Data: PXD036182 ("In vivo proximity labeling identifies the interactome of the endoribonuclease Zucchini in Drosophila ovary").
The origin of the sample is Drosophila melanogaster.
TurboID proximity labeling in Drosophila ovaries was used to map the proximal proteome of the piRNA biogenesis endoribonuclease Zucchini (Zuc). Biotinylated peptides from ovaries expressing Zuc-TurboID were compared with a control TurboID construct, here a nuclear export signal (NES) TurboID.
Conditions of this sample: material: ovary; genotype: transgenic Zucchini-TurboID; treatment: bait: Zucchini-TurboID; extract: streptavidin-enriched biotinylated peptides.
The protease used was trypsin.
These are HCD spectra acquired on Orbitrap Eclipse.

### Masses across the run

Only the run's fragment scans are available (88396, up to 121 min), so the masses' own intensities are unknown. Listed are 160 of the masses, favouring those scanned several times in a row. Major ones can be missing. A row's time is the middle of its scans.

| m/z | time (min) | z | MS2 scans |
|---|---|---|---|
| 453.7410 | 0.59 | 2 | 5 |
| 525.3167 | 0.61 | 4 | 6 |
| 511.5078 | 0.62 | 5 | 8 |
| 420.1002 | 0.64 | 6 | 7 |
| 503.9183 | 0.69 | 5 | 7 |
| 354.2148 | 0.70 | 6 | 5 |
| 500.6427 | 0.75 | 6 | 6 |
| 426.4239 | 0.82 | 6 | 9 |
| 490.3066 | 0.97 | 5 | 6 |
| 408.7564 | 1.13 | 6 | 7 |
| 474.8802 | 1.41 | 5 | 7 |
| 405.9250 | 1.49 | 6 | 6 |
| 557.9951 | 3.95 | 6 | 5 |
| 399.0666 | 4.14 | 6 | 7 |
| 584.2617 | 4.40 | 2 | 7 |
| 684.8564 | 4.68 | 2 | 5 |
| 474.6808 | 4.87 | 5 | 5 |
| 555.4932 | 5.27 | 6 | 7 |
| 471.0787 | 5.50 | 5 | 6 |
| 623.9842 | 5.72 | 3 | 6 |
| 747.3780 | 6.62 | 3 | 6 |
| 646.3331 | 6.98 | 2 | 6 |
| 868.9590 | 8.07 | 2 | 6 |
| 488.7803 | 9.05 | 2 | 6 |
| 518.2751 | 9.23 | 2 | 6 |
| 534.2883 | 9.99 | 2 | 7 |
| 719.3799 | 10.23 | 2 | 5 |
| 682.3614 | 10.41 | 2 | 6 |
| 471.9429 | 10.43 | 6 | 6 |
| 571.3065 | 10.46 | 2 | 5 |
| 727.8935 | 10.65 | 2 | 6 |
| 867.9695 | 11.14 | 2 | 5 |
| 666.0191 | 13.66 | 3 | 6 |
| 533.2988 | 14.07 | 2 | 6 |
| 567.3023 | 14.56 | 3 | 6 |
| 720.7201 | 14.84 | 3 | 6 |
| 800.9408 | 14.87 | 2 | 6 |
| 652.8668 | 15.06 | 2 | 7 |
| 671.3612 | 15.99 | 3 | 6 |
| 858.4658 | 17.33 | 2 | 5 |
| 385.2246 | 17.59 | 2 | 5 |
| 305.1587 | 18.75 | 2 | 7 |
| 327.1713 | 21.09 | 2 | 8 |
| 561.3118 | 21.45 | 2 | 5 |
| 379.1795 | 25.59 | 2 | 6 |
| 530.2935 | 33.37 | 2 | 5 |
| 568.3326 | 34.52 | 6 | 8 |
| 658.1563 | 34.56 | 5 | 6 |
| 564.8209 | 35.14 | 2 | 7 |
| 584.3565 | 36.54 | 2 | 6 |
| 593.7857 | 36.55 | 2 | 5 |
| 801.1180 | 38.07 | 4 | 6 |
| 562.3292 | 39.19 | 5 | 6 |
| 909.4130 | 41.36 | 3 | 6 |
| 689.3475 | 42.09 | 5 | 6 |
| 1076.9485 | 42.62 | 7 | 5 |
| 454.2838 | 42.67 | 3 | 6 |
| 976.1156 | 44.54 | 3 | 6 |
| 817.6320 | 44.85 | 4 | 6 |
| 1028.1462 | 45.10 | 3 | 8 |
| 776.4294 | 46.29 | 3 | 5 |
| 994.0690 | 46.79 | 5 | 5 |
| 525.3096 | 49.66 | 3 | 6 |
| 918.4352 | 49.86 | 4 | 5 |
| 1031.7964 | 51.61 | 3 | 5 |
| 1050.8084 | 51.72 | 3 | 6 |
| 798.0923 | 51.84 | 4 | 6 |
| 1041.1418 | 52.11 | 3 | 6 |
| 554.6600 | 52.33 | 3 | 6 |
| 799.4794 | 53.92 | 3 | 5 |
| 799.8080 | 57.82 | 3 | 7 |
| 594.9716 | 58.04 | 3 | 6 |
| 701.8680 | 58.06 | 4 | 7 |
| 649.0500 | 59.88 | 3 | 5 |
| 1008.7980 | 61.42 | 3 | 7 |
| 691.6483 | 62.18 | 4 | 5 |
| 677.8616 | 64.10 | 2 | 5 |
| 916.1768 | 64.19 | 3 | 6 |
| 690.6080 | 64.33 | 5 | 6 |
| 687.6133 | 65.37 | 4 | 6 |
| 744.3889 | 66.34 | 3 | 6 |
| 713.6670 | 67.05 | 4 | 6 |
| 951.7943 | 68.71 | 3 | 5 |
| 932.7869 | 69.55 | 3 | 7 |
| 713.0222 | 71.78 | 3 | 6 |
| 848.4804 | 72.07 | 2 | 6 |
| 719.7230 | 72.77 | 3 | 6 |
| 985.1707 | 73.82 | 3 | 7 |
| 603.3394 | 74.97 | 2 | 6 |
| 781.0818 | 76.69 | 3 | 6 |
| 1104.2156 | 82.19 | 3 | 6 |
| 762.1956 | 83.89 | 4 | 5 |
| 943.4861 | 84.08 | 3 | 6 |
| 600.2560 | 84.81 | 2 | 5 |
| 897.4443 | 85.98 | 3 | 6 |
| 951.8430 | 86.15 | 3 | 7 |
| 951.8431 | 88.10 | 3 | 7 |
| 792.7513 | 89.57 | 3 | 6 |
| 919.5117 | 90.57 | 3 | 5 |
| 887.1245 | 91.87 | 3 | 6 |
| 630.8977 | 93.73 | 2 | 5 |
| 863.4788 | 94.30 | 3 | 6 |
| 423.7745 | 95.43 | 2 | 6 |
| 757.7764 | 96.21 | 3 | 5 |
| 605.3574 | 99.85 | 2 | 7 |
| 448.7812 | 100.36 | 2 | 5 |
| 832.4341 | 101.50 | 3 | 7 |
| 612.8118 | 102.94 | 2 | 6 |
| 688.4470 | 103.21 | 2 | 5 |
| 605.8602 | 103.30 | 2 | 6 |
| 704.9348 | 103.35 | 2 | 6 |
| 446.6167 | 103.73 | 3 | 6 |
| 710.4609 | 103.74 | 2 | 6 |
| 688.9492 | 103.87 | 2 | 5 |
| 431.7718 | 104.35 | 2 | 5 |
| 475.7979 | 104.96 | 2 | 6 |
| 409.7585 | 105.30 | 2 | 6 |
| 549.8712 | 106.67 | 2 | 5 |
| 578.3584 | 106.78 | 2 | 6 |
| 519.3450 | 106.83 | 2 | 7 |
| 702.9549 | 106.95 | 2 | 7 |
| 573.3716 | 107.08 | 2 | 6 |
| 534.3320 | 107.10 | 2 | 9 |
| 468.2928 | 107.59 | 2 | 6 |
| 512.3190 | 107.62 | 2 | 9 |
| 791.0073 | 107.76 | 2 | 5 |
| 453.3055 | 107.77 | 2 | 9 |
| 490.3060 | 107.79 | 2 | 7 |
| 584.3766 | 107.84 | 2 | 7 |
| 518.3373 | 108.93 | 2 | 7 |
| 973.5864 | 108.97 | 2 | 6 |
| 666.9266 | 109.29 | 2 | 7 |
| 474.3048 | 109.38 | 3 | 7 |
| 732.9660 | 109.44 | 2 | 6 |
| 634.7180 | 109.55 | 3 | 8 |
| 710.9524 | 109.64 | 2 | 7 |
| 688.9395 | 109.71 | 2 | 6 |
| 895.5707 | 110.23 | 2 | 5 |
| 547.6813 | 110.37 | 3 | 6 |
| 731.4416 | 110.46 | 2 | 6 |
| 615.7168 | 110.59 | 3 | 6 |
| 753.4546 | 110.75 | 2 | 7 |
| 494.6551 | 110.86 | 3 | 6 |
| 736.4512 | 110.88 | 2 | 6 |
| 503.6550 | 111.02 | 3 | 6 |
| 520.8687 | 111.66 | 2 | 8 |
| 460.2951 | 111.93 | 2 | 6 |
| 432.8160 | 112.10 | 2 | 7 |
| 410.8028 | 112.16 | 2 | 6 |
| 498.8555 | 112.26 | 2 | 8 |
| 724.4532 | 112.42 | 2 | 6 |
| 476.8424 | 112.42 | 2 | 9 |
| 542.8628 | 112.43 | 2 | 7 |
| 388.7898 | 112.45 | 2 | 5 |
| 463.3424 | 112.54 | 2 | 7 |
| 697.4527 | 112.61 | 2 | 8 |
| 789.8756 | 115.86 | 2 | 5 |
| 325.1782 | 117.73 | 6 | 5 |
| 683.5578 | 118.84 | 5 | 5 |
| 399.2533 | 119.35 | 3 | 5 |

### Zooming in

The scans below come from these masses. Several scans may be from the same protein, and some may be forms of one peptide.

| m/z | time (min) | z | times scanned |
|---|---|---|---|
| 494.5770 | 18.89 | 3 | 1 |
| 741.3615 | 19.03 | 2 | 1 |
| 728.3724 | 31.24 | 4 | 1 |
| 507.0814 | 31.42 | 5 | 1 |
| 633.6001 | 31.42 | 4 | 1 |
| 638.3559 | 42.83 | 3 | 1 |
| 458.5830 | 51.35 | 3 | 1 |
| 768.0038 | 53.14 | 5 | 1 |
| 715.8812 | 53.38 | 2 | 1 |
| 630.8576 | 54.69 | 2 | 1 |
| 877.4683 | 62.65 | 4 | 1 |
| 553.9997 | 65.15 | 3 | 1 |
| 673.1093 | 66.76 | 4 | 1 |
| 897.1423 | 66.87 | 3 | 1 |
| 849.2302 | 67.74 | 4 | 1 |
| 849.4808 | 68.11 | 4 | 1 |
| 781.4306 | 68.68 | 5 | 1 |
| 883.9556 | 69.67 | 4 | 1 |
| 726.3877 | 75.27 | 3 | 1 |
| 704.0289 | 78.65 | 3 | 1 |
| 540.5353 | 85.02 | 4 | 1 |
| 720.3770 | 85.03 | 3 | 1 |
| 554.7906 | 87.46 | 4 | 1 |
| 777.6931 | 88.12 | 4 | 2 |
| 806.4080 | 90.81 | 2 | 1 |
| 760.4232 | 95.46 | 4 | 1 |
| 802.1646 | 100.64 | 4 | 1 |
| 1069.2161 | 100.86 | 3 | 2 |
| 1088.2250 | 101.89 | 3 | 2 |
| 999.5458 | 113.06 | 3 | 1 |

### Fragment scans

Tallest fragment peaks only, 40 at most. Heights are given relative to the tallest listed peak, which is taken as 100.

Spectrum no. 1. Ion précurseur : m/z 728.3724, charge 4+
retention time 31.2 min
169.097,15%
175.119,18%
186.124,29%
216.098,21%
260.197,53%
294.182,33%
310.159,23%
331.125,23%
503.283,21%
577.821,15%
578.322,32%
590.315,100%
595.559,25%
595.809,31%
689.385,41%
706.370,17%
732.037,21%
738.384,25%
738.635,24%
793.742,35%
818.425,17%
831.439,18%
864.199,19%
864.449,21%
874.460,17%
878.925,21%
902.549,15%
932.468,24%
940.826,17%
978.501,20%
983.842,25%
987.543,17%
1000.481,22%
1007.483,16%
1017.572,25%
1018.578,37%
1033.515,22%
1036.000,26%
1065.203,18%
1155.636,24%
Fragment assignments:
294.182,y2 +FK
1007.483,y8
878.925,y14(2+)
1000.481,y17(2+) +SGV
1036.000,y18(2+) +A
169.097,b2 +AP
577.821,b12(2+)
Best candidate: APTESLKIASGVNTFC(cam)VKKYGSYDFK (confidence 0.60)

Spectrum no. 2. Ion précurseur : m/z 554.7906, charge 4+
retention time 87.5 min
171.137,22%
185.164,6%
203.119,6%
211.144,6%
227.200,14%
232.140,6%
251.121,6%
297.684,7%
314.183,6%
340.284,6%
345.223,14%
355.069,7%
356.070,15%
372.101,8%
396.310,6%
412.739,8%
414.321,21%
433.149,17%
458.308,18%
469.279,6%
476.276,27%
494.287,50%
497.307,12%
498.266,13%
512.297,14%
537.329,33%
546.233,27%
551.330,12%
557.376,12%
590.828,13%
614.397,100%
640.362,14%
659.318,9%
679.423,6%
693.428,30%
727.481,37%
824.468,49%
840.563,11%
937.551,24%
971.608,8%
Fragment assignments:
551.330,y5
679.423,y6 +K
590.828,y10(2+)
640.362,y11(2+) +V
433.149,b3 +(cam)-TC(cam)N
546.233,b4 +L
659.318,b5 +I
Best candidate: (cam)-TC(cam)NLIFMVLDC(cam)LKPLGHK (confidence 0.40)

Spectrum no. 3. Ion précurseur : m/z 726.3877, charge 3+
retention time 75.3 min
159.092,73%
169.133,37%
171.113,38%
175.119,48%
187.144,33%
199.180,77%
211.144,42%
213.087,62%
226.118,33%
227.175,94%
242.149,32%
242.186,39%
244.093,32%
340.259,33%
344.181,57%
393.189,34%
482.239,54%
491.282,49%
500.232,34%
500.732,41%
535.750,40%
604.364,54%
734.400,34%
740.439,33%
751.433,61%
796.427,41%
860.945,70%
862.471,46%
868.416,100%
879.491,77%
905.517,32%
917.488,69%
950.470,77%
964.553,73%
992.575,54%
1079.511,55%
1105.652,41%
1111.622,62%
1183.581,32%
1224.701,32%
Fragment assignments:
734.400,y6
950.470,y8 +SE
1079.511,y9 +E
796.427,y14(2+)
860.945,y15(2+) +E
917.488,y16(2+) +L
344.181,b3 +(ac)-STI
213.087,b2-H2O
Best candidate: (ac)-STILEKISAIESEMARTQK (confidence 0.90)

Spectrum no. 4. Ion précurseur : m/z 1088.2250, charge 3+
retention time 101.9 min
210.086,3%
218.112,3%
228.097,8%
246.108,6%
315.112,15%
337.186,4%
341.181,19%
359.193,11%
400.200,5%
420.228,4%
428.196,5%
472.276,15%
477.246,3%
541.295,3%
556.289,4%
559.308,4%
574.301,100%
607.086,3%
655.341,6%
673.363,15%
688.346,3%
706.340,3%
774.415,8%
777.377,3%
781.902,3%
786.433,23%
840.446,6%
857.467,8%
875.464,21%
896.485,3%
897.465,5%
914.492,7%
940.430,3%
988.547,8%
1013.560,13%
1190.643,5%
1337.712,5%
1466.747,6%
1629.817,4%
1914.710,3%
Fragment assignments:
420.228,y3 +C(cam)IK
477.246,y4 +G
574.301,y5 +P
337.186,y6(2+) +V
774.415,y7 +T
875.464,y8 +T
988.547,y9 +L
1190.643,y11 +TT
1337.712,y12 +F
1466.747,y13 +E
1629.817,y14 +Y
246.108,b2 +(cam)-ST
359.193,b3 +L
472.276,b4 +L
559.308,b5 +S
786.433,b7 +NL
857.467,b8 +A
914.492,b9 +G
1013.560,b10 +V
228.097,b2-H2O
341.181,b3-H2O
541.295,b5-H2O
655.341,b6-H2O
840.446,b8-NH3
896.485,b9-H2O
897.465,b9-NH3
218.112,a2
315.112,int. PGC(cam)
428.196,int. PGC(cam)I
Best candidate: (cam)-STLLSNLAGVYSEVAAYEFTTLTTVPGC(cam)IK (confidence 0.75)

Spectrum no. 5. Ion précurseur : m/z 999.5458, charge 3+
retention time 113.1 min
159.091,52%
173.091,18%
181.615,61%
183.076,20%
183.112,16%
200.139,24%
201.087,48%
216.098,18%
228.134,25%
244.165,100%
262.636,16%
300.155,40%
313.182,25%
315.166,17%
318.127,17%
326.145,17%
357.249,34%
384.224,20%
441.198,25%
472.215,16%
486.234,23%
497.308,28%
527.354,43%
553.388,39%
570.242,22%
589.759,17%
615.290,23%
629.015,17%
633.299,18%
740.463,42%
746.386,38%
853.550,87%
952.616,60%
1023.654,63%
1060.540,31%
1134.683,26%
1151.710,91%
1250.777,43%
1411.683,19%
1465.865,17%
Fragment assignments:
244.165,y2 +PK
357.249,y3 +L
527.354,y5 +GL
740.463,y7 +NV
853.550,y8 +I
952.616,y9 +V
1023.654,y10 +A
1151.710,y11 +Q
1250.777,y12 +V
1465.865,y14 +SQ
201.087,b2 +EA
300.155,b3 +V
486.234,b4 +W
633.299,b5 +F
746.386,b6 +L
1060.540,b9 +SNI
1134.683,y11-NH3
183.076,b2-H2O
615.290,b5-H2O
173.091,a2
200.139,int. NI-CO
216.098,int. QS
228.134,int. NI
315.166,int. LSN
384.224,int. INVG
159.091,imm. W
Best candidate: EAVWFLSNITAGNQSQVQAVINVGLLPK (confidence 0.99)

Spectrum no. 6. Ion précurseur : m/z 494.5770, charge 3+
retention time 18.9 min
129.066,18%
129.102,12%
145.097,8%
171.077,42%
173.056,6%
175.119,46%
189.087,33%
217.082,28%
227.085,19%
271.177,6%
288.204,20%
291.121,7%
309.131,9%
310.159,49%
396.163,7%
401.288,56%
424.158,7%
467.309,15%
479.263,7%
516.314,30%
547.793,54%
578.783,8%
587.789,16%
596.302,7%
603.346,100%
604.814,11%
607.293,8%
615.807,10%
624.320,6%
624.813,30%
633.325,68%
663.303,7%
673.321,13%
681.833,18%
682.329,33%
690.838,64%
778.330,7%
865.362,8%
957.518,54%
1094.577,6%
Fragment assignments:
175.119,y1 +R
288.204,y2 +L
401.288,y3 +L
516.314,y4 +D
603.346,y5 +S
957.518,y6 +K(bio)
479.263,y6(2+)
1094.577,y7 +H
547.793,y7(2+)
604.814,y8(2+) +N
633.325,y9(2+) +G
690.838,y10(2+) +D
217.082,b2 +TD
271.177,y2-NH3
596.302,y8-NH3(2+)
624.320,y9-H2O(2+)
624.813,y9-NH3(2+)
681.833,y10-H2O(2+)
682.329,y10-NH3(2+)
189.087,a2
173.056,int. DG
309.131,int. GNH
424.158,int. DGNH
663.303,int. GNHK(bio)
Best candidate: TDGNHK(bio)SDLLR (confidence 0.90)

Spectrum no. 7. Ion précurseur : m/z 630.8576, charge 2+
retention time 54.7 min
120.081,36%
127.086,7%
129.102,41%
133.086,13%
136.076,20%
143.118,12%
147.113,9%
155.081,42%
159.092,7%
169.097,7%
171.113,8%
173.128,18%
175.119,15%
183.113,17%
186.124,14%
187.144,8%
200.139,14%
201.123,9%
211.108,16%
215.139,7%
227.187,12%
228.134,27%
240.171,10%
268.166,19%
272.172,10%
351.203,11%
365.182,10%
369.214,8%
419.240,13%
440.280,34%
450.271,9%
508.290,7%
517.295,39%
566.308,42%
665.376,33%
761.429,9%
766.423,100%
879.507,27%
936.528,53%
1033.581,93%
Fragment assignments:
175.119,y1 +R
272.172,y2 +P
419.240,y3 +F
566.308,y4 +F
665.376,y5 +V
766.423,y6 +T
879.507,y7 +I
936.528,y8 +G
1033.581,y9 +P
517.295,y9(2+)
228.134,b2 +LN
508.290,y9-H2O(2+)
211.108,b2-NH3
365.182,b4-NH3
200.139,a2
127.086,int. PG-CO
143.118,int. GI-CO
155.081,int. PG
171.113,int. GI
173.128,int. TV-CO
183.113,int. TV-H2O
187.144,int. IT-CO
201.123,int. TV
215.139,int. IT
268.166,int. PGI
369.214,int. PGIT
120.081,imm. F
Best candidate: LNPGITVFFPR (confidence 0.99)

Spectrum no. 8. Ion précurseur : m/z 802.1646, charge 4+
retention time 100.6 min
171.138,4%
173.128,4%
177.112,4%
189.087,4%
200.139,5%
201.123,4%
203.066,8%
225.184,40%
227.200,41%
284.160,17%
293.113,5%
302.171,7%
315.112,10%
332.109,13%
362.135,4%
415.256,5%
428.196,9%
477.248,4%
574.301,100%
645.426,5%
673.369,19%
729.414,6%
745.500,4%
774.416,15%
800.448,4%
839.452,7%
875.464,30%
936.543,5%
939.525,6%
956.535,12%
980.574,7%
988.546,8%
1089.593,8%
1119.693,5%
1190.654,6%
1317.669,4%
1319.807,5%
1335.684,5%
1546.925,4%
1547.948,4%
Fragment assignments:
477.248,y4
574.301,y5 +P
673.369,y6 +V
774.416,y7 +T
875.464,y8 +T
988.546,y9 +L
1089.593,y10 +T
1190.654,y11 +T
189.087,b2 +ST
302.171,b3 +L
415.256,b4 +L
729.414,b7 +SNL
800.448,b8 +A
956.535,b10 +GV
1335.684,b13 +YSE
284.160,b3-H2O
839.452,b9-H2O
1317.669,b13-H2O
173.128,int. LS-CO
201.123,int. LS
293.113,int. YE
315.112,int. PGC(cam)
428.196,int. PGC(cam)I
Best candidate: STLLSNLAGVYSEVAAYEFTTLTTVPGC(cam)IK (confidence 0.99)

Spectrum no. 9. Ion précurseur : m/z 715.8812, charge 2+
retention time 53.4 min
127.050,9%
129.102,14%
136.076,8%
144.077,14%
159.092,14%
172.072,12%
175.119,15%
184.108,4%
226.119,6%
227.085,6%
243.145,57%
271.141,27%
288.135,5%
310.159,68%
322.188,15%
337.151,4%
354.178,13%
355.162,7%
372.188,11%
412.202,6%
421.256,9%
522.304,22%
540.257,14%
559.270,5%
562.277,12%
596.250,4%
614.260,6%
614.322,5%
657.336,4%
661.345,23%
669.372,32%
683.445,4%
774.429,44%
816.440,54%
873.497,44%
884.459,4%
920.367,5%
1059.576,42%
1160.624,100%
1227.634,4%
Fragment assignments:
175.119,y1 +R
562.277,y4 +NLC(cam)
661.345,y5 +V
774.429,y6 +I
873.497,y7 +V
1059.576,y8 +W
1160.624,y9 +T
172.072,b1 +(cam)-N
271.141,b2 +V
372.188,b3 +T
657.336,b5 +WV
354.178,b3-H2O
355.162,b3-NH3
540.257,b4-H2O
144.077,a1
243.145,a2
288.135,int. TW
159.092,imm. W
Best candidate: (cam)-NVTWVIVNLC(cam)R (confidence 0.85)

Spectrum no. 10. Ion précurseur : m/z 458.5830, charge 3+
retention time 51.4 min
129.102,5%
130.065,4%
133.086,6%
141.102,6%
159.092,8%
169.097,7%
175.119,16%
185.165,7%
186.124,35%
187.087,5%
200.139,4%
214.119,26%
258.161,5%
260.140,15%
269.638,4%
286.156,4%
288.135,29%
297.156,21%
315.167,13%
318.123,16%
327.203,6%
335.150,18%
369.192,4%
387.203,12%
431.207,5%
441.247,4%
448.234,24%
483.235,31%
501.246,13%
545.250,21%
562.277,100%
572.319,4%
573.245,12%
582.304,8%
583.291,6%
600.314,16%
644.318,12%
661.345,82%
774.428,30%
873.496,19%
Compared with scan 9, this peptide measures about 57.02 Da lighter. The peaks in common include scan 9's y1, y4, y5, y6 and y7. Shifted by that mass: that scan's b2 to 214.119, b3 to 315.167, b5 to 600.314.
Fragment assignments:
175.119,y1 +R
335.150,y2 +C(cam)
448.234,y3 +L
562.277,y4 +N
661.345,y5 +V
774.428,y6 +I
873.496,y7 +V
214.119,b2 +NV
315.167,b3 +T
501.246,b4 +W
600.314,b5 +V
318.123,y2-NH3
431.207,y3-NH3
545.250,y4-NH3
644.318,y5-NH3
297.156,b3-H2O
483.235,b4-H2O
582.304,b5-H2O
583.291,b5-NH3
186.124,a2
572.319,a5
258.161,int. WV-CO
260.140,int. TW-CO
286.156,int. WV
288.135,int. TW
327.203,int. IVN
369.192,int. VTW-H2O
387.203,int. VTW
159.092,imm. W
Best candidate: NVTWVIVNLC(cam)R (confidence 0.99)

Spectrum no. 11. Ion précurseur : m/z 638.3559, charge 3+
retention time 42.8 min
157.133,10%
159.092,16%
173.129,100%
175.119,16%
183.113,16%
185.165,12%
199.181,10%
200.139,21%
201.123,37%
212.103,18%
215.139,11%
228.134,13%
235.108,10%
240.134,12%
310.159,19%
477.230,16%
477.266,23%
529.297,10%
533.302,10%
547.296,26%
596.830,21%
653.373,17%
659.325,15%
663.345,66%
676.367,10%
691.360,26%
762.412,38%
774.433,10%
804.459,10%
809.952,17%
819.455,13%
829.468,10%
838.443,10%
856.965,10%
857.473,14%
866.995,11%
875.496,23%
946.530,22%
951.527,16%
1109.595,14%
Fragment assignments:
477.266,y5
663.345,y6 +W
762.412,y7 +V
875.496,y8 +L
946.530,y9 +A
1109.595,y10 +Y
856.965,y15(2+)
201.123,b2 +SI
529.297,b5 +AKE
676.367,b6 +F
804.459,b7 +K
183.113,b2-H2O
173.129,a2
200.139,int. AK
235.108,int. YA
159.092,imm. W
857.473,y15(2+)+i
Best candidate: SIAKEFKYALVWGSSVK (confidence 0.99)

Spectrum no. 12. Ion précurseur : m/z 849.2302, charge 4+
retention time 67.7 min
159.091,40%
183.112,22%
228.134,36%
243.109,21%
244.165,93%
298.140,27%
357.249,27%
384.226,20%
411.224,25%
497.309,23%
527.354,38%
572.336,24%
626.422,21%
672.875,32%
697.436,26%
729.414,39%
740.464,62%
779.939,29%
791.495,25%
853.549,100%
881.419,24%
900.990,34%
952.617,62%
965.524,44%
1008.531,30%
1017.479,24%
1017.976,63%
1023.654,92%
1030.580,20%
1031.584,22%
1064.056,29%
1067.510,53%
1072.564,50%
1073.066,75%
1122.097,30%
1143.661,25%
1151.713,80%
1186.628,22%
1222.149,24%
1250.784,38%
Against scan 5, this peptide measures about 397.28 Da heavier. The peaks in common include that scan's y3, y5, y7, y8, y9, y10, y11 and y12. Shifted by that mass: scan 5's b3 to 697.436 (b6 here), b5 to 1030.580 (b8 here), b6 to 1143.661 (b9 here).
Fragment assignments:
244.165,y2 +PK
357.249,y3 +L
527.354,y5 +GL
626.422,y6 +V
740.464,y7 +N
853.549,y8 +I
952.617,y9 +V
1023.654,y10 +A
1151.713,y11 +Q
1250.784,y12 +V
697.436,b6
1030.580,b8 +WF
1143.661,b9 +L
572.336,b9(2+)
672.875,b11(2+) +SN
729.414,b12(2+) +I
779.939,b13(2+) +T
900.990,b16(2+) +AGN
1008.531,b18(2+) +QS
1072.564,b19(2+) +Q
1122.097,b20(2+) +V
1064.056,b19-NH3(2+)
228.134,int. NI
243.109,int. NQ
384.226,int. INVG
159.091,imm. W
1031.584,b8+i
1073.066,b19(2+)+i
Best candidate: IRKEAVWFLSNITAGNQSQVQAVINVGLLPK (confidence 0.99)

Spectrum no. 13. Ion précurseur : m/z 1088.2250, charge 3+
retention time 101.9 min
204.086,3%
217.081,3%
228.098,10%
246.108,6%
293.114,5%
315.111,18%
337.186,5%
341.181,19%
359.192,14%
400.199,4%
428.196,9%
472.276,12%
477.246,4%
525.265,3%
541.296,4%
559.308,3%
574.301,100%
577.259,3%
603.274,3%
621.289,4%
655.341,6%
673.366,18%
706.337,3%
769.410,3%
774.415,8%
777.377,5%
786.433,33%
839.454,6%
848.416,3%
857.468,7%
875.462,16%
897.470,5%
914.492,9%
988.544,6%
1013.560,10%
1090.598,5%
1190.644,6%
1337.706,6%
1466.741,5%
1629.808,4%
Against scan 8, the neutral mass is about 57.02 Da heavier. Shared peaks include that scan's y4, y5, y6, y7, y8, y9 and y11. Shifted by that mass: scan 8's b2 to 246.108, b3 to 359.192, b4 to 472.276, b7 to 786.433, b8 to 857.468.
Fragment assignments:
477.246,y4
574.301,y5 +P
673.366,y6 +V
337.186,y6(2+)
774.415,y7 +T
875.462,y8 +T
988.544,y9 +L
1190.644,y11 +TT
1337.706,y12 +F
1466.741,y13 +E
1629.808,y14 +Y
246.108,b2 +(cam)-ST
359.192,b3 +L
472.276,b4 +L
559.308,b5 +S
786.433,b7 +NL
857.468,b8 +A
914.492,b9 +G
1013.560,b10 +V
228.098,b2-H2O
341.181,b3-H2O
541.296,b5-H2O
655.341,b6-H2O
769.410,b7-NH3
839.454,b8-H2O
897.470,b9-NH3
217.081,int. SE
293.114,int. YE
315.111,int. PGC(cam)
428.196,int. PGC(cam)I
Best candidate: (cam)-STLLSNLAGVYSEVAAYEFTTLTTVPGC(cam)IK (confidence 0.75)

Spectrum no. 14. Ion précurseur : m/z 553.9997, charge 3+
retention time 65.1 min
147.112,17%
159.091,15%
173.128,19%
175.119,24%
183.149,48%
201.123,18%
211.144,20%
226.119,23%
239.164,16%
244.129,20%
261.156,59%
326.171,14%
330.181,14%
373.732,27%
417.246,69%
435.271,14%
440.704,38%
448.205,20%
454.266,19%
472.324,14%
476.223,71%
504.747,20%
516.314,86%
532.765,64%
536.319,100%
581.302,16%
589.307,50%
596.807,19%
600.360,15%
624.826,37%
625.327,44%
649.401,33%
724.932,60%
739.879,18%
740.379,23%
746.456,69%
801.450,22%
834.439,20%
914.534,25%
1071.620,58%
Fragment assignments:
175.119,y1 +R
435.271,y3 +FL
536.319,y4 +T
649.401,y5 +I
746.456,y6 +P
373.732,y6(2+)
1071.620,y9 +PDI
600.360,y10(2+) +K
201.123,b2 +LS
801.450,b7
914.534,b8 +I
330.181,b3-H2O
173.128,a2
326.171,int. PDI
454.266,int. IKPD
Best candidate: LSFIKPDIPITFLR (confidence 0.99)

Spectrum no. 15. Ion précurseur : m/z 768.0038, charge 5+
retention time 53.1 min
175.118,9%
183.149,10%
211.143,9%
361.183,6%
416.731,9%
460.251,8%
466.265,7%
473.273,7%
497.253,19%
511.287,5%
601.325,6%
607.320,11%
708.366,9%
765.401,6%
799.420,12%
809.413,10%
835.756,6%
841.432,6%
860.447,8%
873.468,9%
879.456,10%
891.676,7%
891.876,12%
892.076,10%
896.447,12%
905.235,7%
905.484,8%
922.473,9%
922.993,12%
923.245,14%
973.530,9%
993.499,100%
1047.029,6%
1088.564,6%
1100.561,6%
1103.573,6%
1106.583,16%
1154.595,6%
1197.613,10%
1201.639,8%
Fragment assignments:
175.118,y1 +R
361.183,y3 +AD
460.251,y4 +V
607.320,y5 +F
708.366,y6 +T
809.413,y7 +T
896.447,y8 +S
993.499,y9 +P
497.253,y9(2+)
1106.583,y10 +L
1047.029,y18(2+)
1103.573,y19(2+) +L
1197.613,y21(2+) +ST
841.432,y22(3+) +Q
211.143,b2 +IP
973.530,b9
1201.639,b11 +VE
601.325,b11(2+)
1088.564,y10-H2O
183.149,a2
511.287,int. PLDGK
Best candidate: IPLDGKSYVVELQSTLSDKTYTYKLPSTTFVADR (confidence 0.99)

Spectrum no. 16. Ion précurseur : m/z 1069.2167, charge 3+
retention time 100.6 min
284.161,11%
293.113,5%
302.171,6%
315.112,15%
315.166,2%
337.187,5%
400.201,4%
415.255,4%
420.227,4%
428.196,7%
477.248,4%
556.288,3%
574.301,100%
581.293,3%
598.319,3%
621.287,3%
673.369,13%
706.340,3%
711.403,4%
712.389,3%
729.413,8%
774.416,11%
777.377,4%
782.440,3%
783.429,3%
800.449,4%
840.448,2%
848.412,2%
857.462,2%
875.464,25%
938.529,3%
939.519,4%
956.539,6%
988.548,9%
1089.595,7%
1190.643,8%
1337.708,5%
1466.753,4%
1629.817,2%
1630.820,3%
Same neutral mass as scan 8, in a different charge state and at about the same time. Recurring here: scan 8's y4, y5, y6, y7, y8, y9, y10 and y11.
Fragment assignments:
420.227,y3 +C(cam)IK
477.248,y4 +G
574.301,y5 +P
673.369,y6 +V
337.187,y6(2+)
774.416,y7 +T
875.464,y8 +T
988.548,y9 +L
1089.595,y10 +T
1190.643,y11 +T
1337.708,y12 +F
1466.753,y13 +E
1629.817,y14 +Y
302.171,b3 +STL
415.255,b4 +L
729.413,b7 +SNL
800.449,b8 +A
956.539,b10 +GV
284.161,b3-H2O
598.319,b6-H2O
711.403,b7-H2O
712.389,b7-NH3
782.440,b8-H2O
783.429,b8-NH3
840.448,b9-NH3
938.529,b10-H2O
939.519,b10-NH3
293.113,int. YE
315.112,int. PGC(cam)
315.166,int. LSN
428.196,int. PGC(cam)I
1630.820,y14+i
Best candidate: STLLSNLAGVYSEVAAYEFTTLTTVPGC(cam)IK (confidence 0.99)

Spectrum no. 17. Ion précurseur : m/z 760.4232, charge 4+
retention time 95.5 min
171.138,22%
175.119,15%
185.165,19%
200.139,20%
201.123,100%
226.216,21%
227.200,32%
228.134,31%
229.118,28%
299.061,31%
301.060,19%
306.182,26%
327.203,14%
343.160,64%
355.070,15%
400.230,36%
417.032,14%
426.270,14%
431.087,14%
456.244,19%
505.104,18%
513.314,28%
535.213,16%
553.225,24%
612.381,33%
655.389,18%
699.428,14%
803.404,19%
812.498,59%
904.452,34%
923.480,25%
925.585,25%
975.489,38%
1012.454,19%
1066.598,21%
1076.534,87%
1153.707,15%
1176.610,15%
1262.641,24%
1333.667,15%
Fragment assignments:
803.404,y6
904.452,y7 +T
975.489,y8 +A
1076.534,y9 +T
1262.641,y11 +SV
1333.667,y12 +A
229.118,b2 +DI
343.160,b3 +N
456.244,b4 +L
201.123,a2
327.203,int. NLV
426.270,int. SPLK
Best candidate: DINLVAISPLKIVDITASVTATLNEHYK (confidence 0.90)

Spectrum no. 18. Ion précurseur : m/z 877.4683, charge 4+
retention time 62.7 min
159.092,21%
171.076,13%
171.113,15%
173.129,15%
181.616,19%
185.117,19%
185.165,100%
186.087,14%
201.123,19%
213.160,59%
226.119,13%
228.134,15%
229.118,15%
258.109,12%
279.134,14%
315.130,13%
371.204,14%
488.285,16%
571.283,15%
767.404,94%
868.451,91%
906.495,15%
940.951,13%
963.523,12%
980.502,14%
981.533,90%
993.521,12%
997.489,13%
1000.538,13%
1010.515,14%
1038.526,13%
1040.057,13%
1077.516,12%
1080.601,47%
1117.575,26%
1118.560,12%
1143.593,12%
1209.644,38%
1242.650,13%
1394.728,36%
Fragment assignments:
371.204,y3 +SHK
571.283,y5 +AE
767.404,y7 +PV
868.451,y8 +T
981.533,y9 +I
1080.601,y10 +V
1209.644,y11 +E
1394.728,y13 +GQ
213.160,b2 +VL
1242.650,b12
963.523,y9-H2O
185.165,a2
171.113,int. LG
173.129,int. LS-CO
186.087,int. GQ
201.123,int. LS
229.118,int. EV
258.109,int. QE
315.130,int. GQE
Best candidate: VLSTEPTADSIKLVLESESLGQEVITPVAESHK (confidence 0.90)

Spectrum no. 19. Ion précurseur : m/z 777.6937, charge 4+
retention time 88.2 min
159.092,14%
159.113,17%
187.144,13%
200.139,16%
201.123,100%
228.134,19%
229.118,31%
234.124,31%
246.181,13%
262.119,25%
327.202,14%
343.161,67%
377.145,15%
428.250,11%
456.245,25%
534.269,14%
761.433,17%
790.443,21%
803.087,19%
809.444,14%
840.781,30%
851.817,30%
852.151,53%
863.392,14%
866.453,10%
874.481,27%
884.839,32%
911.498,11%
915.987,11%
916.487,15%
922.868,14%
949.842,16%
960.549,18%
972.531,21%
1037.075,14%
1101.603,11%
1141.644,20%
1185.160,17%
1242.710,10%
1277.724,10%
Fragment assignments:
866.453,y15(2+)
915.987,y16(2+) +V
972.531,y17(2+) +I
1141.644,y20(2+) +PLK
761.433,y20(3+)
1185.160,y21(2+) +S
790.443,y21(3+)
851.817,y23(3+) +AI
884.839,y24(3+) +V
960.549,y26(3+) +NL
229.118,b2 +DI
343.161,b3 +N
456.245,b4 +L
809.444,b8-NH3
201.123,a2
428.250,a4
200.139,int. IN-CO
228.134,int. IN
327.202,int. NLV
852.151,y23(3+)+i
916.487,y16(2+)+i
Best candidate: DINLVAISPLKIVDITARVTATLNEHYK (confidence 0.90)

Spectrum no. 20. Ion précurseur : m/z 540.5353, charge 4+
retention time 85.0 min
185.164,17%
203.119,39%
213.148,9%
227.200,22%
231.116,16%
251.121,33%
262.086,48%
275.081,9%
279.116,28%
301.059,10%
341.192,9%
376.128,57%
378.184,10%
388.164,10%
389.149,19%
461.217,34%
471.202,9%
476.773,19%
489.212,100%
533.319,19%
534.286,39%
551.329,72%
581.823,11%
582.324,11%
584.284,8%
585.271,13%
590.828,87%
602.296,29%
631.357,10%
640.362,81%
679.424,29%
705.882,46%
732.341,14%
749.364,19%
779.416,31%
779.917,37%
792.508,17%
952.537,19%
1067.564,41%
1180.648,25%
Fragment assignments:
341.192,y3 +GHK
551.329,y5 +PL
679.424,y6 +K
792.508,y7 +L
952.537,y8 +C(cam)
476.773,y8(2+)
1067.564,y9 +D
534.286,y9(2+)
1180.648,y10 +L
590.828,y10(2+)
640.362,y11(2+) +V
705.882,y12(2+) +M
779.416,y13(2+) +F
262.086,b2 +TC(cam)
376.128,b3 +N
489.212,b4 +L
602.296,b5 +I
749.364,b6 +F
581.823,y10-H2O(2+)
631.357,y11-H2O(2+)
471.202,b4-H2O
584.284,b5-H2O
585.271,b5-NH3
732.341,b6-NH3
461.217,a4
203.119,int. MV-CO
231.116,int. MV
251.121,int. FM-CO
275.081,int. C(cam)N
279.116,int. FM
378.184,int. FMV
388.164,int. C(cam)NL
389.149,int. LDC(cam)
582.324,y10-H2O(2+)+i
779.917,y13(2+)+i
Best candidate: TC(cam)NLIFMVLDC(cam)LKPLGHK (confidence 0.99)

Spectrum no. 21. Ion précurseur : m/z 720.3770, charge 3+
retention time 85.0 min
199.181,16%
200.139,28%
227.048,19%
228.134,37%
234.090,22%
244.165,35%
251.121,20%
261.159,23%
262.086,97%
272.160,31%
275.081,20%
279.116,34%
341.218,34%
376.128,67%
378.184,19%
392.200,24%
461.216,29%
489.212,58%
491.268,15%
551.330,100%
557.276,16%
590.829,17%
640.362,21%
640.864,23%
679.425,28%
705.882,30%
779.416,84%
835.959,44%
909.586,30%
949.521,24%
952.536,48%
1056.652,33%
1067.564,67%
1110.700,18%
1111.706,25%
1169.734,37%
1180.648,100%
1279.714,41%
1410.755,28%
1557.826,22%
Same neutral mass as scan 20, at another charge and at about the same time. Recurring here: scan 20's y6, y8, y9, y10, y10(2+), y11(2+), y12(2+) and y13(2+).
Fragment assignments:
551.330,y5
679.425,y6 +K
952.536,y8 +C(cam)L
1067.564,y9 +D
1180.648,y10 +L
590.829,y10(2+)
1279.714,y11 +V
640.362,y11(2+)
1410.755,y12 +M
705.882,y12(2+)
1557.826,y13 +F
779.416,y13(2+)
835.959,y14(2+) +I
949.521,y16(2+) +NL
262.086,b2 +TC(cam)
376.128,b3 +N
489.212,b4 +L
234.090,a2
461.216,a4
200.139,int. NL-CO
228.134,int. NL
251.121,int. FM-CO
261.159,int. IF
275.081,int. C(cam)N
279.116,int. FM
341.218,int. NLI
378.184,int. FMV
392.200,int. IFM
491.268,int. IFMV
640.864,y11(2+)+i
Best candidate: TC(cam)NLIFMVLDC(cam)LKPLGHK (confidence 0.99)

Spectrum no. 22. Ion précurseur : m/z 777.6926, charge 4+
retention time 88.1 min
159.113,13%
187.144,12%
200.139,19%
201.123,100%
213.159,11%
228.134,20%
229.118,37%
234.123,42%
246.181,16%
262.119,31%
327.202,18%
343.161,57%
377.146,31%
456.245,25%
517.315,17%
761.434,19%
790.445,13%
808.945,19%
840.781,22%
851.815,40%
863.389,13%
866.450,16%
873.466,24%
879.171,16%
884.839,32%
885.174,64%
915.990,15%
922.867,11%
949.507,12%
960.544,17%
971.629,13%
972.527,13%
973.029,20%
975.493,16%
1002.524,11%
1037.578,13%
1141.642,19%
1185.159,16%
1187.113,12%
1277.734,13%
Same precursor as scan 19 and at about the same time. Recurring here: scan 19's y17(2+), y20(2+), y20(3+), y21(2+), y21(3+), y23(3+), y24(3+) and y26(3+).
Fragment assignments:
975.493,y8
808.945,y14(2+)
866.450,y15(2+) +D
915.990,y16(2+) +V
972.527,y17(2+) +I
1141.642,y20(2+) +PLK
761.434,y20(3+)
1185.159,y21(2+) +S
790.445,y21(3+)
851.815,y23(3+) +AI
884.839,y24(3+) +V
960.544,y26(3+) +NL
229.118,b2 +DI
343.161,b3 +N
456.245,b4 +L
201.123,a2
200.139,int. IN-CO
213.159,int. LV
228.134,int. IN
327.202,int. NLV
885.174,y24(3+)+i
973.029,y17(2+)+i
Best candidate: DINLVAISPLKIVDITARVTATLNEHYK (confidence 0.90)

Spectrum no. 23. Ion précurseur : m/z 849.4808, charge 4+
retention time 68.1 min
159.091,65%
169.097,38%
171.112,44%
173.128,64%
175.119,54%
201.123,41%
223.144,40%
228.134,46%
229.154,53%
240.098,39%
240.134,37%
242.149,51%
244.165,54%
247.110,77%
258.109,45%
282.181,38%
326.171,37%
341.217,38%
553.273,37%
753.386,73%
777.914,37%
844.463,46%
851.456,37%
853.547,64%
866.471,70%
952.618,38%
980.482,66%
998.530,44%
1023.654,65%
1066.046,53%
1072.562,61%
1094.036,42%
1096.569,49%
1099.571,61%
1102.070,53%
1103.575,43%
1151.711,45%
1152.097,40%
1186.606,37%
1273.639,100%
Fragment assignments:
244.165,y2 +PK
853.547,y8
952.618,y9 +V
1023.654,y10 +A
1151.711,y11 +Q
1072.562,b19(2+)
159.091,imm. W
Best candidate: IRKEAVWFLSNITAGNQSQVQAVINVGLLPK isolated at M+1 (confidence 0.60)

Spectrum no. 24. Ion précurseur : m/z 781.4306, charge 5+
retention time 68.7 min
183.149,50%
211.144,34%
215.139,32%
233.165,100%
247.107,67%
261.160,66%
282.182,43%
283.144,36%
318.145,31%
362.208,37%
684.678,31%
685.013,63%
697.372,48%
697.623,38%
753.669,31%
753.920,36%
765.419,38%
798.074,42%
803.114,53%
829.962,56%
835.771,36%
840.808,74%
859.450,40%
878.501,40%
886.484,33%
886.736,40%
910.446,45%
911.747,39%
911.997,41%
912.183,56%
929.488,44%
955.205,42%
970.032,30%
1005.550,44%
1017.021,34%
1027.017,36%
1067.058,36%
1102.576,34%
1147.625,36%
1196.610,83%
Fragment assignments:
970.032,y18(2+)
1005.550,y19(2+) +A
1147.625,y22(2+) +NAV
765.419,y22(3+)
803.114,y23(3+) +I
840.808,y24(3+) +I
878.501,y25(3+) +L
912.183,y26(3+) +T
261.160,b2 +FI
362.208,b3 +T
233.165,a2
Best candidate: FITPEPDQLQTLIINAVAHKTGVRVLSTEPTADSIK (confidence 0.90)

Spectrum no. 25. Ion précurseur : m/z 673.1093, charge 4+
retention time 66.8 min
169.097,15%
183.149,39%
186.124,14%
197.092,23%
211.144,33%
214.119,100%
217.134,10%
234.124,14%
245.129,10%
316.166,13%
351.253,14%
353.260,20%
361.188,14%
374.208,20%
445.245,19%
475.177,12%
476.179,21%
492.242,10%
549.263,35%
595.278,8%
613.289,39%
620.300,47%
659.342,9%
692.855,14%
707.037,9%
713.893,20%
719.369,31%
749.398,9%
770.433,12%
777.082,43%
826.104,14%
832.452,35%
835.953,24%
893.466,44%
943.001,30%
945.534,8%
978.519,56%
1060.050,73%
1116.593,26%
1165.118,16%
Fragment assignments:
492.242,y6
549.263,y7 +G
620.300,y8 +A
719.369,y9 +V
832.452,y10 +L
945.534,y11 +I
713.893,y15(2+)
770.433,y16(2+) +L
835.953,y17(2+) +M
893.466,y18(2+) +D
943.001,y19(2+) +V
978.519,y20(2+) +A
1060.050,y21(2+) +Y
707.037,y21(3+)
1116.593,y22(2+) +L
1165.118,y23(2+) +P
777.082,y23(3+)
826.104,y24(3+) +F
214.119,b2 +VN
361.188,b3 +F
197.092,b2-NH3
186.124,a2
183.149,int. PL-CO
211.144,int. PL
217.134,int. FP-CO
245.129,int. FP
374.208,int. PLY
445.245,int. PLYA
659.342,int. PLYAVD
Best candidate: VNFPLYAVDMLTSRHILVAGGGGSSK (confidence 0.99)

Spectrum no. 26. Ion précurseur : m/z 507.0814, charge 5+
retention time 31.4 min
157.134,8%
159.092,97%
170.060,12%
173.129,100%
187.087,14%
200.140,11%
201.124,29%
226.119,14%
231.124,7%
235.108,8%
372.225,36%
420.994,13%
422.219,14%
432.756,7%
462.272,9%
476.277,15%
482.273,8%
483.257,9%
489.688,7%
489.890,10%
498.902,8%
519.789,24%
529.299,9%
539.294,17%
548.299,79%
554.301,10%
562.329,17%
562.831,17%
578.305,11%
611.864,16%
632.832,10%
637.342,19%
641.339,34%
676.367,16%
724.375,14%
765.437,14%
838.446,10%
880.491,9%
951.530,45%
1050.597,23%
Compared with scan 11, the neutral mass is about 618.32 Da heavier. Recurring here: that scan's b2, b5 and b6.
Fragment assignments:
372.225,y3 +PQK
637.342,y5 +HQ
765.437,y6 +K
432.756,y7(2+) +V
951.530,y8 +S
476.277,y8(2+)
548.299,y10(2+) +GS
641.339,y11(2+) +W
201.124,b2 +SI
529.299,b5 +AKE
676.367,b6 +F
519.789,b9(2+) +KYA
482.273,y4-H2O
483.257,y4-NH3
539.294,y10-H2O(2+)
632.832,y11-NH3(2+)
173.129,a2
200.140,int. AK
226.119,int. QP
235.108,int. YA
159.092,imm. W
Best candidate: SIAKEFKYALVWGSSVKHQPQK (confidence 0.99)

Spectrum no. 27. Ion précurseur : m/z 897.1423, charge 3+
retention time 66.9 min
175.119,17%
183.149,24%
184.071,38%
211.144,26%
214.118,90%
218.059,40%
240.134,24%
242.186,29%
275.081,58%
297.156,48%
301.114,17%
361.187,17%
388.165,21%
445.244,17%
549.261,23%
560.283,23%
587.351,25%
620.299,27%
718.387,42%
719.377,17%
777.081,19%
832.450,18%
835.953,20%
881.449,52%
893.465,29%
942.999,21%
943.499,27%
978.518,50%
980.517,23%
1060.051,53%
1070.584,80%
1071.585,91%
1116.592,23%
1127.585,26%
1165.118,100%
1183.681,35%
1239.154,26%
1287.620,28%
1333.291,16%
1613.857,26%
The same neutral mass as scan 25, in a different charge state and at about the same time. Shared peaks include scan 25's y17(2+), y18(2+), y19(2+), y20(2+), y21(2+), y22(2+), y23(2+) and y23(3+).
Fragment assignments:
549.261,y7
620.299,y8 +A
832.450,y10 +LV
835.953,y17(2+)
893.465,y18(2+) +D
942.999,y19(2+) +V
978.518,y20(2+) +A
1060.051,y21(2+) +Y
1116.592,y22(2+) +L
1165.118,y23(2+) +P
777.081,y23(3+)
214.118,b2 +VN
361.187,b3 +F
445.244,int. PLYA
943.499,y19(2+)+i
Best candidate: VNFPLYAVDMLTSRHILVAGGGGSSK (confidence 0.90)

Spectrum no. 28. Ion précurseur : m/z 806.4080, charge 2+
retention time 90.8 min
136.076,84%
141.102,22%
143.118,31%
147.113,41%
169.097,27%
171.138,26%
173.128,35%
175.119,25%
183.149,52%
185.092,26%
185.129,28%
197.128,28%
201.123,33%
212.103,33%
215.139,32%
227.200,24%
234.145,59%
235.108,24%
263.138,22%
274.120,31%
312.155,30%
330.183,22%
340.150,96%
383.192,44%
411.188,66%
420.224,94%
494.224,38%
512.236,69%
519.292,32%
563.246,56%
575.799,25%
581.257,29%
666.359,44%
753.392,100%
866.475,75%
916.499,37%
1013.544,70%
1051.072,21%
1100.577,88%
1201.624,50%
Fragment assignments:
147.113,y1 +K
234.145,y2 +S
420.224,y3 +W
519.292,y4 +V
666.359,y5 +F
753.392,y6 +S
866.475,y7 +L
1013.544,y8 +F
1100.577,y9 +S
1201.624,y10 +T
340.150,b3 +(pyro)-QDL
411.188,b4 +A
512.236,b5 +T
494.224,b5-H2O
581.257,b6-H2O
312.155,a3
383.192,a4
173.128,int. LS-CO
185.129,int. LA
201.123,int. LS
235.108,int. SF
274.120,int. WS
Best candidate: (pyro)-QDLATSFLSFVWSK (confidence 0.99)

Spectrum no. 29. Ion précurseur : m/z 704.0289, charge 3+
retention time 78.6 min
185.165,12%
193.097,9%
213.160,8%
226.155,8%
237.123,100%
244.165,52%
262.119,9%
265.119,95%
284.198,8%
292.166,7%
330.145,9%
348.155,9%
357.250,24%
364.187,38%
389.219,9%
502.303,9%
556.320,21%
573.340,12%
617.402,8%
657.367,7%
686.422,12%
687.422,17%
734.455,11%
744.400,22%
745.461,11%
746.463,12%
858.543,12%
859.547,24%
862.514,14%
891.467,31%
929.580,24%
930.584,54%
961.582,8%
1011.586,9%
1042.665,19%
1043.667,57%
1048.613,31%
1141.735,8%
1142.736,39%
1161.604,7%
Fragment assignments:
556.320,y5
657.367,y6 +T
744.400,y7 +S
891.467,y8 +F
1161.604,y11 +GNV
348.155,b3 +(ac)-ASF
364.187,y7-NH3(2+)
330.145,b3-H2O
Best candidate: (ac)-ASFFNVGALGNVFSTPVGQR (confidence 0.90)
Probable co-eluting peptide: TYVIALQFLLPK, 2+, precursor 703.43. Ions: y2 244.165, b2 265.119, y3 357.250, y5 617.402, y6 745.461, y7 858.543, y8 929.580, y9 1042.665, y10 1141.735

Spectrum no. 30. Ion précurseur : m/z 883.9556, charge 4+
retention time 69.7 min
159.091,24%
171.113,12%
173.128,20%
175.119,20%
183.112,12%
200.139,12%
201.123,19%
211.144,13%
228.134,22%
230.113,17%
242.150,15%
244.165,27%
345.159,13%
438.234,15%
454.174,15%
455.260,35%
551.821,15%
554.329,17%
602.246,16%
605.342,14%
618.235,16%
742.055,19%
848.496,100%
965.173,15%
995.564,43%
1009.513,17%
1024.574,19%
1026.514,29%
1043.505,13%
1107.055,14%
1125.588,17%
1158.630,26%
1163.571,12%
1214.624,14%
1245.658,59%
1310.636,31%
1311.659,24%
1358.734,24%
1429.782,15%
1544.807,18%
Fragment assignments:
244.165,y2 +PK
848.496,y8
995.564,y9 +F
1158.630,y10 +Y
1245.658,y11 +S
1358.734,y12 +L
1429.782,y13 +A
1544.807,y14 +D
171.113,b2 +AV
228.134,b3 +G
455.260,b5 +NI
554.329,b6 +V
1043.505,b11
438.234,b5-NH3
200.139,a3
173.128,int. VT-CO
183.112,int. VT-H2O
201.123,int. VT
230.113,int. QT
605.342,int. PGLLSH
Best candidate: AVGNIVTGSDEQTQVVLNYDALSYFPGLLSHPK (confidence 0.90)

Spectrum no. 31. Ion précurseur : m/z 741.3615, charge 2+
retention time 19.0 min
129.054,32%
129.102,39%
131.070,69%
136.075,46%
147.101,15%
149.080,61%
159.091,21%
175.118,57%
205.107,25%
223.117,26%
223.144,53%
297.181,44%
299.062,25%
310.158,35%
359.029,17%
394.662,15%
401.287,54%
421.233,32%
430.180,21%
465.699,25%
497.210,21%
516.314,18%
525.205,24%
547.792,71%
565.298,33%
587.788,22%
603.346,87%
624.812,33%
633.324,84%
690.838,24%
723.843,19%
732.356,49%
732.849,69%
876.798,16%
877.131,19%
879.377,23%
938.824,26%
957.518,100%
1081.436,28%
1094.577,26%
Same neutral mass as scan 6, in a different charge state and at about the same time. Shared peaks include scan 6's y3, y4, y5, y6, y7, y7(2+), y9(2+) and y10(2+).
Fragment assignments:
175.118,y1 +R
401.287,y3 +LL
516.314,y4 +D
603.346,y5 +S
957.518,y6 +K(bio)
1094.577,y7 +H
547.792,y7(2+)
633.324,y9(2+) +GN
690.838,y10(2+) +D
525.205,b5
879.377,b6 +K(bio)
1081.436,b8 +SD
624.812,y9-NH3(2+)
497.210,a5
732.356,precursor-H2O(2+)
732.849,precursor-NH3(2+)
Best candidate: TDGNHK(bio)SDLLR (confidence 0.90)

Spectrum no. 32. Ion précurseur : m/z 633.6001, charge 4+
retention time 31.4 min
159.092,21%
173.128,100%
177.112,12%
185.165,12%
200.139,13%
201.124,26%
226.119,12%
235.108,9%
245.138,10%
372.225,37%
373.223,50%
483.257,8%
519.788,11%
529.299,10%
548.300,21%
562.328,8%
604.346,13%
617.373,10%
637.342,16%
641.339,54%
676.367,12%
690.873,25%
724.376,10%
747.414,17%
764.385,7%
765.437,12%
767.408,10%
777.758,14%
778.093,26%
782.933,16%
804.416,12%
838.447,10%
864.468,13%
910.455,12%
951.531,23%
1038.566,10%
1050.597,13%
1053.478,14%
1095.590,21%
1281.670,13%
Same neutral mass as scan 26, at another charge and at about the same time. Shared peaks include scan 26's b6, b9(2+), y3, y5, y6, y8, y10(2+) and y11(2+).
Fragment assignments:
372.225,y3 +PQK
637.342,y5 +HQ
765.437,y6 +K
951.531,y8 +SV
1095.590,y10 +GS
548.300,y10(2+)
1281.670,y11 +W
641.339,y11(2+)
690.873,y12(2+) +V
782.933,y14(2+) +AL
864.468,y15(2+) +Y
777.758,y20(3+)
201.124,b2 +SI
529.299,b5 +AKE
676.367,b6 +F
1038.566,b9 +KYA
519.788,b9(2+)
747.414,b13(2+)
483.257,y4-NH3
173.128,a2
200.139,int. AK
226.119,int. QP
235.108,int. YA
159.092,imm. W
778.093,y20(3+)+i
Best candidate: SIAKEFKYALVWGSSVKHQPQK (confidence 0.99)

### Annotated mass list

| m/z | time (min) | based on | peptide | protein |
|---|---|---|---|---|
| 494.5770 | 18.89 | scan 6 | TDGNHK(bio)SDLLR | DmTOM1 |
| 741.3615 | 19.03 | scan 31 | TDGNHK(bio)SDLLR | DmTOM1 |
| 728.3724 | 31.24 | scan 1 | APTESLKIASGVNTFC(cam)VKKYGSYDFK (uncertain) | FI04003p (B9EQR0), if the peptide is right |
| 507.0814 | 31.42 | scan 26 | SIAKEFKYALVWGSSVKHQPQK | 128up |
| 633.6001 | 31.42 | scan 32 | SIAKEFKYALVWGSSVKHQPQK | 128up |
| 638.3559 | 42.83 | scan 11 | SIAKEFKYALVWGSSVK | 128up |
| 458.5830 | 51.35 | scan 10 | NVTWVIVNLC(cam)R | Kap-alpha3 |
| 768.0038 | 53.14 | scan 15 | IPLDGKSYVVELQSTLSDKTYTYKLPSTTFVADR | FI04003p (B9EQR0) |
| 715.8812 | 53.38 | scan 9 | (cam)-NVTWVIVNLC(cam)R | Kap-alpha3 |
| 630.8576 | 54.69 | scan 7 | LNPGITVFFPR | FI04003p (B9EQR0) |
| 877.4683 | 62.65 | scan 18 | VLSTEPTADSIKLVLESESLGQEVITPVAESHK | FI04003p (B9EQR0) |
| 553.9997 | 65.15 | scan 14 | LSFIKPDIPITFLR | Kap-alpha3 |
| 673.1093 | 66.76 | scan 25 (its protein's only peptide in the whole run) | VNFPLYAVDMLTSRHILVAGGGGSSK | GH07831p (Q95SQ7) (rests on one peptide) |
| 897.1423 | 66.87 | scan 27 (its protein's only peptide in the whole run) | VNFPLYAVDMLTSRHILVAGGGGSSK | GH07831p (Q95SQ7) (rests on one peptide) |
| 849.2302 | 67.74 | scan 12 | IRKEAVWFLSNITAGNQSQVQAVINVGLLPK | Kap-alpha3 |
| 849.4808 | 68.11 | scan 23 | IRKEAVWFLSNITAGNQSQVQAVINVGLLPK isolated at M+1 (uncertain) | Kap-alpha3, if the peptide is right |
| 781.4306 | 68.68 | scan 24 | FITPEPDQLQTLIINAVAHKTGVRVLSTEPTADSIK | FI04003p (B9EQR0) |
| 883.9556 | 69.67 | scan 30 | AVGNIVTGSDEQTQVVLNYDALSYFPGLLSHPK | Kap-alpha3 |
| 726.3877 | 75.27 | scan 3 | (ac)-STILEKISAIESEMARTQK | 128up |
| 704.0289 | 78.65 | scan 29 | (ac)-ASFFNVGALGNVFSTPVGQR | DmTOM1 |
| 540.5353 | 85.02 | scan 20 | TC(cam)NLIFMVLDC(cam)LKPLGHK | 128up |
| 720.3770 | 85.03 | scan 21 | TC(cam)NLIFMVLDC(cam)LKPLGHK | 128up |
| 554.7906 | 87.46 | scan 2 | (cam)-TC(cam)NLIFMVLDC(cam)LKPLGHK (only a guess) | 128up, if the peptide is right |
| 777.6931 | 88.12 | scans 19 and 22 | DINLVAISPLKIVDITARVTATLNEHYK | FI04003p (B9EQR0) |
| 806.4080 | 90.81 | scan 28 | (pyro)-QDLATSFLSFVWSK | FI04003p (B9EQR0) |
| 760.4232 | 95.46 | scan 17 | DINLVAISPLKIVDITASVTATLNEHYK | a variant or close relative of FI04003p (B9EQR0) |
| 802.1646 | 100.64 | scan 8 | STLLSNLAGVYSEVAAYEFTTLTTVPGC(cam)IK | 128up |
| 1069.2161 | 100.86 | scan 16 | STLLSNLAGVYSEVAAYEFTTLTTVPGC(cam)IK | 128up |
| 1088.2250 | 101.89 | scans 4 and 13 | (cam)-STLLSNLAGVYSEVAAYEFTTLTTVPGC(cam)IK (uncertain) | 128up, if the peptide is right |
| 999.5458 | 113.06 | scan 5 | EAVWFLSNITAGNQSQVQAVINVGLLPK | Kap-alpha3 |

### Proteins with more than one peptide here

- Scans 3, 8, 11, 16, 20, 21, 26 and 32: 5 peptides of Guanylate binding protein 128up (128up, P32234). These scans cover residues 2-20, 78-107, 141-158 and 328-349 of its 368 residues. Scans 2, 4 and 13 may belong here too.
- Scans 5, 9, 10, 12, 14 and 30: 5 peptides of Karyopherin alpha 3 (Kap-alpha3, O76522). These scans cover residues 200-224, 302-334 and 337-367 of its 514 residues. Scan 23 may belong here too.
- Scans 6, 29 and 31: 2 peptides of GH05942p (DmTOM1, Q9VSZ1). These scans cover residues 2-21 and 412-422 of its 543 residues.
- Scans 7, 15, 17, 18, 19, 22, 24 and 28: 7 peptides of FI04003p (CG1371-RA, B9EQR0) or of its close relatives. Scan 1 may belong here too.